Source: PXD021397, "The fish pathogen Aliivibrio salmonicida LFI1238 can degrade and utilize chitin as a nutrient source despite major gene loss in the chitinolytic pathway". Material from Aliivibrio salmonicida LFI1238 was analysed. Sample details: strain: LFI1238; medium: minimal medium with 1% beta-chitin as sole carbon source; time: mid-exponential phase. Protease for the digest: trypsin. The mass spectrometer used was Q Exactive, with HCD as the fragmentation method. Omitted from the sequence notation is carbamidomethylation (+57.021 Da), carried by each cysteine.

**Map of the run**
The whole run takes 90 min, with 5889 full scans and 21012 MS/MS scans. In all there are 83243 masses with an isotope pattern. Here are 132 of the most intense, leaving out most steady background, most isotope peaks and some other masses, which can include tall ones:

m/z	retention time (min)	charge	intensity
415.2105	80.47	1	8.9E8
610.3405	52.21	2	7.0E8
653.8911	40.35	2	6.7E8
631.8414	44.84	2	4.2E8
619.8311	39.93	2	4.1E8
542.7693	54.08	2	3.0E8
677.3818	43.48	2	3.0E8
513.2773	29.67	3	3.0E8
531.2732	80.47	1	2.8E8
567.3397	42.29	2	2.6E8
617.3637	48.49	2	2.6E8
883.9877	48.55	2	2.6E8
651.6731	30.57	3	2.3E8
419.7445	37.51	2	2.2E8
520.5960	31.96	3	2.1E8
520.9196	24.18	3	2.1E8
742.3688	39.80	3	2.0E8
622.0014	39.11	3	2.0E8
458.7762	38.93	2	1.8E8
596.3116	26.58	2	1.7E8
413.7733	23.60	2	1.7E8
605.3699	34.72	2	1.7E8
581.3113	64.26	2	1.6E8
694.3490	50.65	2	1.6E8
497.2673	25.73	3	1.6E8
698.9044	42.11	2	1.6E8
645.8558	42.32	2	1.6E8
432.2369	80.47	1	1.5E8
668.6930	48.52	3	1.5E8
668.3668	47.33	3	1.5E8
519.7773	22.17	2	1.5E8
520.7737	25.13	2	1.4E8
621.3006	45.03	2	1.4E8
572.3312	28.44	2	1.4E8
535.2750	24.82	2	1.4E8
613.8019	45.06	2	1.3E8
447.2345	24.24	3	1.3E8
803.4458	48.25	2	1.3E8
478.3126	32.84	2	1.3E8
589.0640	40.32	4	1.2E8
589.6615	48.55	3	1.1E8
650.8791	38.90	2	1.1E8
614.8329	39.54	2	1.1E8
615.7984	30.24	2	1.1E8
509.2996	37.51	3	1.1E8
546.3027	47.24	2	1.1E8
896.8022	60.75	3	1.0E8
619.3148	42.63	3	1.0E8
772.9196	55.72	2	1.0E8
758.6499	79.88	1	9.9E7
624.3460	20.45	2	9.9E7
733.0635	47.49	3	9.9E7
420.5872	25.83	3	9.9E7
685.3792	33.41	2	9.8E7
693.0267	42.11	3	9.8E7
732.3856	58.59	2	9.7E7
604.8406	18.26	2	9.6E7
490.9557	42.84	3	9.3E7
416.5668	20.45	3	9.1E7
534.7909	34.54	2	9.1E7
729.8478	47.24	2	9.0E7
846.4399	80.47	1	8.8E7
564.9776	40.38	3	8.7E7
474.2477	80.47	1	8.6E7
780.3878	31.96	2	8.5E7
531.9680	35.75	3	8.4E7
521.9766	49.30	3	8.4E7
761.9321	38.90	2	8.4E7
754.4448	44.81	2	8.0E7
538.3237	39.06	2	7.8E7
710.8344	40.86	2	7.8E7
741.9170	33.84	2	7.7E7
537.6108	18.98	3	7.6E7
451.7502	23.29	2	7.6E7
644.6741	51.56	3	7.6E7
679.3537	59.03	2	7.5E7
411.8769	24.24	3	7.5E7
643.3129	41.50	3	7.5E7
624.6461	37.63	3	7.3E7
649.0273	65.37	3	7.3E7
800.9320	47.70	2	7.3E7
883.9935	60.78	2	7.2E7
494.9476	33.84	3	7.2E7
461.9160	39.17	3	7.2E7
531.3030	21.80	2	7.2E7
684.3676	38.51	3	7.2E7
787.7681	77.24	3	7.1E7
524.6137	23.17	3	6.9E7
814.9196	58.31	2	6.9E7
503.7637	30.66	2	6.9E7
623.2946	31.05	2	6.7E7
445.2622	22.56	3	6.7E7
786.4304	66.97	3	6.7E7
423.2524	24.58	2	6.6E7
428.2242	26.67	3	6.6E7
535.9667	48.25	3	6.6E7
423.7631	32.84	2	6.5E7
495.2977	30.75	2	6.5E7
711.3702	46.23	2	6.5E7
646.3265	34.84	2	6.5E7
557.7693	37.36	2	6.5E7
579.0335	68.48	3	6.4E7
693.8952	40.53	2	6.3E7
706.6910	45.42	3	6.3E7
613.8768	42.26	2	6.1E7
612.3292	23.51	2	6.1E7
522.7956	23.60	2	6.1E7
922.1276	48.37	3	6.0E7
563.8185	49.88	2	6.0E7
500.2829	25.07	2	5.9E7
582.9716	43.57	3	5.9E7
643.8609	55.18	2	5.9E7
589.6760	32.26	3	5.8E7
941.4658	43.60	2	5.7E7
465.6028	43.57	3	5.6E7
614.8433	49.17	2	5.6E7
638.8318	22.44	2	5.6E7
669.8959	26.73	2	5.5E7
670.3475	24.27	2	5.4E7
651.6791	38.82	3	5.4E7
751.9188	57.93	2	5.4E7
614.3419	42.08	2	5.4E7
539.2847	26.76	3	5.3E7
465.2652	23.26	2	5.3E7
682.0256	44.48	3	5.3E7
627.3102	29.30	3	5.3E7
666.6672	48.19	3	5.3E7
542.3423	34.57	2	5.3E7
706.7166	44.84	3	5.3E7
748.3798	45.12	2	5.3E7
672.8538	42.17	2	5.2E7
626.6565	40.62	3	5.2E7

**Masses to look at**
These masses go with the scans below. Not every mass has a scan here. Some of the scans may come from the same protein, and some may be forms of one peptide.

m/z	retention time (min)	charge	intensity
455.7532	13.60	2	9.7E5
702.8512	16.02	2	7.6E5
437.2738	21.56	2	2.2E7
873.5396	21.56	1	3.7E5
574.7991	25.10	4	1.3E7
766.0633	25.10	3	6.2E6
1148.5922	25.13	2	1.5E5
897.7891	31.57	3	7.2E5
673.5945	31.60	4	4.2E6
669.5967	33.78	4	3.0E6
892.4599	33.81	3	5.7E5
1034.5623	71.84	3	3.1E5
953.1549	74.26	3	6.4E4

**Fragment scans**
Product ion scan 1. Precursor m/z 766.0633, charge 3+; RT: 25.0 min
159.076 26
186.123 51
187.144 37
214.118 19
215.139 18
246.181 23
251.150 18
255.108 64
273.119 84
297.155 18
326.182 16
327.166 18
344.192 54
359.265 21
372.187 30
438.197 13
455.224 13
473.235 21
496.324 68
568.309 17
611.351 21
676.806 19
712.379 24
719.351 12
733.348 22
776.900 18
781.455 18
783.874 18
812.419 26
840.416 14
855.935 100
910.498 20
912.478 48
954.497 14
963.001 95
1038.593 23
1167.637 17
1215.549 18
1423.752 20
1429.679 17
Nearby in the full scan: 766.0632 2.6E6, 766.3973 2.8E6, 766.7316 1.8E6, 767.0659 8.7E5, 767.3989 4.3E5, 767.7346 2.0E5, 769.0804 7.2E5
Interpretation: GTNVTISAEGAQEKEAVDHLVK
Est. probability: 0.99
Not ruled out: none in contention
Interpreted peaks: 855.935: y16^2+ | 963.001: y18^2+ | 273.119: b3 | 496.324: y4 | 255.108: b3-18 | 344.192: a4 | 186.123: internal-NV-28 | 912.478: y17^2+ | 187.144: internal-TI-28 | 372.187: b4 | 812.419: y15^2+ | 159.076: b2 | 712.379: y13^2+ | 1038.593: y9 | 246.181: y2 | 359.265: y3 | 473.235: b5 | 611.351: y5 | 910.498: y8 | 1423.752: y13 | 214.118: internal-NV | 781.455: y7 | 251.150: internal-HL | 215.139: internal-TI | 776.900: y14^2+ | 568.309: b6-18 | 1167.637: y10 | 455.224: b5-18

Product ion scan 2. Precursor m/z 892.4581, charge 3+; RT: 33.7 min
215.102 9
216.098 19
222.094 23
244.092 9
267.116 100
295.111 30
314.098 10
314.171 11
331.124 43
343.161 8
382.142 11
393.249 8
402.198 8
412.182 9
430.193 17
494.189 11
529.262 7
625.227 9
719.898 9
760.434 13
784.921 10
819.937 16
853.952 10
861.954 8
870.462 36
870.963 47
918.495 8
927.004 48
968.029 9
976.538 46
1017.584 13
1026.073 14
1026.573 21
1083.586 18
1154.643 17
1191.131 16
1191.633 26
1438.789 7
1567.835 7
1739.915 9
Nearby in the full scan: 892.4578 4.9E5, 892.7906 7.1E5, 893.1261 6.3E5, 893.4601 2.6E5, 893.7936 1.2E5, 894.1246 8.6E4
Interpretation: MYSQDVVITAENGLHTRPAAQFVK
Est. probability: 0.99
Not ruled out: none in contention
Interpreted peaks: 267.116: a2 | 927.004: y17^2+ | 870.963: y16^2+ 13C | 976.538: y18^2+ | 331.124: internal-SQD | 870.462: y16^2+ | 295.111: b2 | 1191.633: y22^2+ 13C | 1026.573: y19^2+ 13C | 216.098: internal-SQ | 1083.586: y20^2+ | 430.193: internal-SQDV | 1154.643: y10 | 1191.131: y22^2+ | 819.937: y15^2+ | 1026.073: y19^2+ | 1017.584: y9 | 760.434: y7 | 314.171: internal-DVV | 382.142: b3 | 494.189: internal-YSQD | 1739.915: y16 | 244.092: internal-QD | 625.227: b5 | 215.102: internal-DV | 719.898: y13^2+ | 968.029: y18-17^2+ | 343.161: internal-QDV | 393.249: y3 | 861.954: y16-17^2+ | 918.495: y17-17^2+ | 1438.789: y13 | 1567.835: y14

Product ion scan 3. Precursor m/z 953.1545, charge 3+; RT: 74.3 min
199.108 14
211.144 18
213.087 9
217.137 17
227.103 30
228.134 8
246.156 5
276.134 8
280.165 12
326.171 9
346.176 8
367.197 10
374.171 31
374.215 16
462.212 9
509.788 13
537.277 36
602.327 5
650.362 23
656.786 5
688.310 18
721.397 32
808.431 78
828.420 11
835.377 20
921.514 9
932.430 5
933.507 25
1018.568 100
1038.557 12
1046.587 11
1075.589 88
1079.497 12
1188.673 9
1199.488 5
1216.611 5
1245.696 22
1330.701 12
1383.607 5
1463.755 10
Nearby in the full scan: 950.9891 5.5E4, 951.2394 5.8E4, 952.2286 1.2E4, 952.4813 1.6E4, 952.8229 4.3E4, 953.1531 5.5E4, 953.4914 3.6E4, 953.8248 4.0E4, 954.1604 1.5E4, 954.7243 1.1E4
Interpretation: no confident match

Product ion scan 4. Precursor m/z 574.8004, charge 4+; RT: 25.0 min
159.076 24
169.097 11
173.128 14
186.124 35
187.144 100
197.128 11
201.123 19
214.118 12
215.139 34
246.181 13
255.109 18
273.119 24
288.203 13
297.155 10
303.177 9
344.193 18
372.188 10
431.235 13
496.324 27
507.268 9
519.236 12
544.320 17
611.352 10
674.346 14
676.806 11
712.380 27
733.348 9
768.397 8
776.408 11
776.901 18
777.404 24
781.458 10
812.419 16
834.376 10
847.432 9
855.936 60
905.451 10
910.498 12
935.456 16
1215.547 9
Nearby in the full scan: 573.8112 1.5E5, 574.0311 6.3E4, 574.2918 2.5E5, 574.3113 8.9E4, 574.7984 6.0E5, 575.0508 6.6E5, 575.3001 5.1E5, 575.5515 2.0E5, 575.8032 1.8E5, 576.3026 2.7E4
Same neutral mass as scan 1, at another charge and at about the same time. Recurring here: scan 1's y4, y5, y7, y8, y13^2+, y14^2+, y15^2+ and y16^2+.
Interpretation: GTNVTISAEGAQEKEAVDHLVK
Est. probability: 0.99
Not ruled out: none in contention
Interpreted peaks: 855.936: y16^2+ | 496.324: y4 | 712.380: y13^2+ | 159.076: b2 | 777.404: y14^2+ 13C | 273.119: b3 | 776.901: y14^2+ | 255.109: b3-18 | 344.193: a4 | 812.419: y15^2+ | 246.181: y2 | 910.498: y8 | 781.458: y7 | 372.188: b4 | 611.352: y5

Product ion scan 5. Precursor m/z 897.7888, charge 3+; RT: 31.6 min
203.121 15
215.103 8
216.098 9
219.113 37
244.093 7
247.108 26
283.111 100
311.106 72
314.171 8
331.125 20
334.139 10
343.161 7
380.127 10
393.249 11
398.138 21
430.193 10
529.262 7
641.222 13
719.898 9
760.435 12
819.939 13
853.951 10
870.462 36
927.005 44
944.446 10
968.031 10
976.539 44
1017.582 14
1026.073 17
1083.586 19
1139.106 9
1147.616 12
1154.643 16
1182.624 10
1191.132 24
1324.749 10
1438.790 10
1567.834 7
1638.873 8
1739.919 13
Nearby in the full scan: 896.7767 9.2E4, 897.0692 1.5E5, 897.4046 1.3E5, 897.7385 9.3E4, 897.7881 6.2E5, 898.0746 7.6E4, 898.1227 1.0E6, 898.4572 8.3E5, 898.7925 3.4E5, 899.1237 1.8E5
Against scan 2, this peptide measures about 15.99 Da heavier. Shared peaks include that scan's y15^2+, y16, y16^2+, y17^2+, y18^2+, y19^2+, y20^2+ and y22^2+. Shifted by that mass: scan 2's b2 to 311.106, b3 to 398.138, b5 to 641.222.
Interpretation: M[Oxidation]YSQDVVITAENGLHTRPAAQFVK
Est. probability: 0.99
Not ruled out: none in contention
Interpreted peaks: 283.111: a2 | 311.106: b2 | 976.539: y18^2+ | 927.005: y17^2+ | 870.462: y16^2+ | 247.108: b2-64 | 1191.132: y22^2+ | 398.138: b3 | 331.125: internal-SQD | 1083.586: y20^2+ | 1026.073: y19^2+ | 1154.643: y10 | 1017.582: y9 | 819.939: y15^2+ | 641.222: b5 | 1739.919: y16 | 760.435: y7 | 1147.616: y21^2+ | 393.249: y3 | 334.139: b3-64 | 430.193: internal-SQDV | 1182.624: y22-17^2+ | 380.127: b3-18 | 968.031: y18-17^2+ | 1438.790: y13 | 1324.749: y12 | 1139.106: y21-17^2+ | 719.898: y13^2+ | 216.098: internal-SQ | 314.171: internal-DVV | 1638.873: y15 | 215.103: internal-DV | 343.161: internal-QDV | 244.093: internal-QD | 1567.834: y14

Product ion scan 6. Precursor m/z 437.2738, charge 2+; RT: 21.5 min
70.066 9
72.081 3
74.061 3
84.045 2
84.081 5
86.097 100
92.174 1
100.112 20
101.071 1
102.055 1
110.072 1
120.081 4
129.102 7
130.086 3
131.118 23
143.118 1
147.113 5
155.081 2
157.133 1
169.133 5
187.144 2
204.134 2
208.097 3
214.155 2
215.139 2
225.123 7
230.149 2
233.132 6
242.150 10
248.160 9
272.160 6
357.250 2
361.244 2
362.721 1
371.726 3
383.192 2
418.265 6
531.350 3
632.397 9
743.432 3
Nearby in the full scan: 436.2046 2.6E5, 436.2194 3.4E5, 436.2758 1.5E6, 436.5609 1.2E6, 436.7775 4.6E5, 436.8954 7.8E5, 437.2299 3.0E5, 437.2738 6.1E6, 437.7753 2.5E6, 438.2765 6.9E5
Interpretation: LQTLGLTK
Est. probability: 0.99
Not ruled out: none in contention
Interpreted peaks: 86.097: L/I immonium | 242.150: b2 | 248.160: y2 | 632.397: y6 | 129.102: y1-18 | 225.123: b2-17 | 272.160: internal-TLG | 418.265: y4 | 147.113: y1 | 84.081: K-17 immonium | 371.726: y7-18^2+ | 130.086: y1-17 | 74.061: T immonium | 743.432: y7-17 | 531.350: y5 | 215.139: internal-TL | 214.155: a2 | 187.144: internal-TL-28 | 230.149: y2-18 | 361.244: y3 | 84.045: Q-17 immonium | 101.071: Q immonium

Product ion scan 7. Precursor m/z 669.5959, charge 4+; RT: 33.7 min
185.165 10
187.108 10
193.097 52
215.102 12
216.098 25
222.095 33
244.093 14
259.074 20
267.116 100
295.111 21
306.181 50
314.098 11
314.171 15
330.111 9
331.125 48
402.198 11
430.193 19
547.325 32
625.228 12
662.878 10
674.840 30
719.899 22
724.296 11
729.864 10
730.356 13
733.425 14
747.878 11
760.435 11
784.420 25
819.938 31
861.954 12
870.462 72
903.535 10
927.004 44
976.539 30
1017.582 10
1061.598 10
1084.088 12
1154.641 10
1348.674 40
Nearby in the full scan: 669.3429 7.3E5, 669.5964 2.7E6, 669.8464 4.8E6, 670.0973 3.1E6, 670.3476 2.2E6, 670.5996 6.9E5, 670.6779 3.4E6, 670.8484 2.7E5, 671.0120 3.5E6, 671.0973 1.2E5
Same neutral mass as scan 2, in a different charge state and at about the same time. Shared peaks include that scan's y7, y9, y10, y13^2+, y15^2+, y16^2+, y17^2+ and y18^2+.
Interpretation: MYSQDVVITAENGLHTRPAAQFVK
Est. probability: 0.99
Not ruled out: none in contention
Interpreted peaks: 267.116: a2 | 870.462: y16^2+ | 306.181: y8^3+ | 331.125: internal-SQD | 927.004: y17^2+ | 819.938: y15^2+ | 976.539: y18^2+ | 216.098: internal-SQ | 784.420: y14^2+ | 719.899: y13^2+ | 295.111: b2 | 430.193: internal-SQDV | 314.171: internal-DVV | 244.093: internal-QD | 215.102: internal-DV | 625.228: b5 | 861.954: y16-17^2+ | 724.296: b6 | 760.435: y7 | 1017.582: y9 | 187.108: internal-DV-28 | 1154.641: y10 | 662.878: y12^2+

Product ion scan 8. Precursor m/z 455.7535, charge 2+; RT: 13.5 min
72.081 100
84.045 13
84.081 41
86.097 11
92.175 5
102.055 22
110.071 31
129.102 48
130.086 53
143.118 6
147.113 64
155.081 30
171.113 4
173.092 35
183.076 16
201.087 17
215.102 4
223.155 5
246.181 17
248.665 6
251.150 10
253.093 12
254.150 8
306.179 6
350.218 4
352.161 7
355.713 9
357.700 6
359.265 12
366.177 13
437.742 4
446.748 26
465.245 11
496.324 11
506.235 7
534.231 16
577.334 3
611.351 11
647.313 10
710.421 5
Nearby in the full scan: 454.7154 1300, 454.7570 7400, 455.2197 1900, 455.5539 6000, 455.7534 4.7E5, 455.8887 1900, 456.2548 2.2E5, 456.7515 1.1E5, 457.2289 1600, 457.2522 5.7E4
Against scan 1, this peptide measures about 1385.68 Da lighter. The peaks in common include that scan's y2, y3, y4 and y5.
Interpretation: EAVDHLVK
Est. probability: 0.99
Not ruled out: none in contention
Interpreted peaks: 72.081: V immonium | 147.113: y1 | 130.086: y1-17 | 129.102: y1-18 | 84.081: K-17 immonium | 173.092: a2 | 110.071: H immonium | 446.748: parent-18^2+ | 102.055: a1 | 201.087: b2 | 246.181: y2 | 534.231: b5-18 | 183.076: b2-18 | 84.045: E-18 immonium | 366.177: internal-DHL | 359.265: y3 | 253.093: internal-DH | 465.245: internal-VDHL | 496.324: y4 | 611.351: y5 | 86.097: L/I immonium | 647.313: b6-18 | 251.150: internal-HL | 355.713: y6^2+ | 352.161: internal-VDH | 248.665: y4^2+ | 306.179: y5^2+ | 143.118: internal-AV-28 | 223.155: internal-HL-28 | 710.421: y6 | 171.113: internal-AV | 215.102: internal-VD | 350.218: internal-HLV

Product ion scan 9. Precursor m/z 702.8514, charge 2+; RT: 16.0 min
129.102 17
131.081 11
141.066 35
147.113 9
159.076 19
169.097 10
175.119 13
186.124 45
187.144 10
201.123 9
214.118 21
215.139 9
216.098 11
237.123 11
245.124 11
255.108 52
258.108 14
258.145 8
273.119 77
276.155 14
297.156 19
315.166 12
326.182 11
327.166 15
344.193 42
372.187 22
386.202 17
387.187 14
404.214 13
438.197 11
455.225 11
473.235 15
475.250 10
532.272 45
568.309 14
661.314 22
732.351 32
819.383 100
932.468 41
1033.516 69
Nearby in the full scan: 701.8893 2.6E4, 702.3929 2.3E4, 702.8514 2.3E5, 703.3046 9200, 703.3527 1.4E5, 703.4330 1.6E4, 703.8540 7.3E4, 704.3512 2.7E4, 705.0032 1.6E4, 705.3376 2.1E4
Relative to scan 1, the neutral mass is about 891.48 Da lighter. Shared peaks include scan 1's b2, b3, b4 and b5. Moved by the same mass: scan 1's y9 to 147.113 (y1 here), y10 to 276.155 (y2 here), y13 to 532.272 (y5 here).
Interpretation: GTNVTISAEGAQEK
Est. probability: 0.99
Not ruled out: none in contention
Interpreted peaks: 819.383: y8 | 273.119: b3 | 1033.516: y10 | 255.108: b3-18 | 532.272: y5 | 186.124: internal-NV-28 | 344.193: a4 | 932.468: y9 | 141.066: b2-18 | 732.351: y7 | 661.314: y6 | 372.187: b4 | 214.118: internal-NV | 159.076: b2 | 297.156: internal-TNV-18 | 129.102: y1-18 | 386.202: y3-18 | 473.235: b5 | 387.187: y3-17 | 568.309: b6-18 | 258.108: internal-QE | 276.155: y2 | 404.214: y3 | 315.166: internal-TNV | 245.124: a3 | 455.225: b5-18 | 131.081: a2 | 216.098: internal-TN | 187.144: internal-TI-28 | 475.250: y4 | 201.123: internal-VT | 147.113: y1 | 215.139: internal-TI | 258.145: y2-18

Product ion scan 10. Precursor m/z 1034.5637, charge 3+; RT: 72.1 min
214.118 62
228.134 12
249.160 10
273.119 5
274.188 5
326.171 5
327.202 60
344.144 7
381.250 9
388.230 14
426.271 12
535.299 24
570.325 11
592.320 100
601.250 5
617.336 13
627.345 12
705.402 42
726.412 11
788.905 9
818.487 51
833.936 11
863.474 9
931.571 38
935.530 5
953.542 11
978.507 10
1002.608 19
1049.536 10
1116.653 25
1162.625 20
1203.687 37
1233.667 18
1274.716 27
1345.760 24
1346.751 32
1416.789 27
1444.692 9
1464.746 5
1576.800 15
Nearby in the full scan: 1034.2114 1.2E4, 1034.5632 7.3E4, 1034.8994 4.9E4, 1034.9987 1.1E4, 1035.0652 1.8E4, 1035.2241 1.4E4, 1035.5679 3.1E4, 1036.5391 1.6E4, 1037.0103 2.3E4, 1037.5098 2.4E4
Interpretation: not identified

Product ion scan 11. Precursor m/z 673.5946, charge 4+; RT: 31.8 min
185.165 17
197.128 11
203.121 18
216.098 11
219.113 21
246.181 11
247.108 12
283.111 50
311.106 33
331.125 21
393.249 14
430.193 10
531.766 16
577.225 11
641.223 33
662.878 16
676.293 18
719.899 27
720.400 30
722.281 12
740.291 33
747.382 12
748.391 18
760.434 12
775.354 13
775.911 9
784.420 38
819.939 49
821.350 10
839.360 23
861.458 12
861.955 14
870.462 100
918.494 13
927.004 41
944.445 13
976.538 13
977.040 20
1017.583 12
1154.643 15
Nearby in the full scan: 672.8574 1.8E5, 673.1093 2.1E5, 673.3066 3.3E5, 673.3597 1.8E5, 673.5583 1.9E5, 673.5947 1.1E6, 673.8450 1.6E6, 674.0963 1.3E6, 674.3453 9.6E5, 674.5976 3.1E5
Same neutral mass as scan 5, in a different charge state and at about the same time. Shared peaks include that scan's y7, y9, y10, y13^2+, y15^2+, y16^2+, y17^2+ and y18^2+.
Interpretation: M[Oxidation]YSQDVVITAENGLHTRPAAQFVK
Est. probability: 0.99
Not ruled out: none in contention
Interpreted peaks: 870.462: y16^2+ | 283.111: a2 | 819.939: y15^2+ | 927.004: y17^2+ | 784.420: y14^2+ | 641.223: b5 | 740.291: b6 | 311.106: b2 | 720.400: y13^2+ 13C | 719.899: y13^2+ | 839.360: b7 | 331.125: internal-SQD | 977.040: y18^2+ 13C | 676.293: b6-64 | 662.878: y12^2+ | 1154.643: y10 | 861.955: y16-17^2+ | 393.249: y3 | 976.538: y18^2+ | 918.494: y17-17^2+ | 722.281: b6-18 | 1017.583: y9 | 247.108: b2-64 | 760.434: y7 | 861.458: y16-18^2+ | 197.128: y3^2+ | 216.098: internal-SQ | 577.225: b5-64 | 246.181: y2 | 430.193: internal-SQDV | 821.350: b7-18 | 775.911: y14-17^2+

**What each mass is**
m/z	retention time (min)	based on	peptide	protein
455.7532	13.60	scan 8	EAVDHLVK	ptsH
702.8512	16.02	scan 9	GTNVTISAEGAQEK	ptsH
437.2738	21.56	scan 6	LQTLGLTK	ptsH
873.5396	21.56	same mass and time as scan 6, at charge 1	LQTLGLTK	ptsH
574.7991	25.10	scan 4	GTNVTISAEGAQEKEAVDHLVK	ptsH
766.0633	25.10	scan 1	GTNVTISAEGAQEKEAVDHLVK	ptsH
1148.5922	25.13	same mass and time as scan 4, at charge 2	GTNVTISAEGAQEKEAVDHLVK	ptsH
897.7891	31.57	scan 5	M[Oxidation]YSQDVVITAENGLHTRPAAQFVK	ptsH
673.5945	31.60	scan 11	M[Oxidation]YSQDVVITAENGLHTRPAAQFVK	ptsH
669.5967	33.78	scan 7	MYSQDVVITAENGLHTRPAAQFVK	ptsH
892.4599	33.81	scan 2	MYSQDVVITAENGLHTRPAAQFVK	ptsH
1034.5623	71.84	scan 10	not assigned	-
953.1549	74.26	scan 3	not assigned	-

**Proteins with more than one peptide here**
- Scans 1, 2, 4, 5, 6, 7, 8, 9 and 11: 5 peptides of Phosphocarrier protein HPr (ptsH, B6EJR0). These scans cover residues 1-24 and 50-79 of its 85 residues.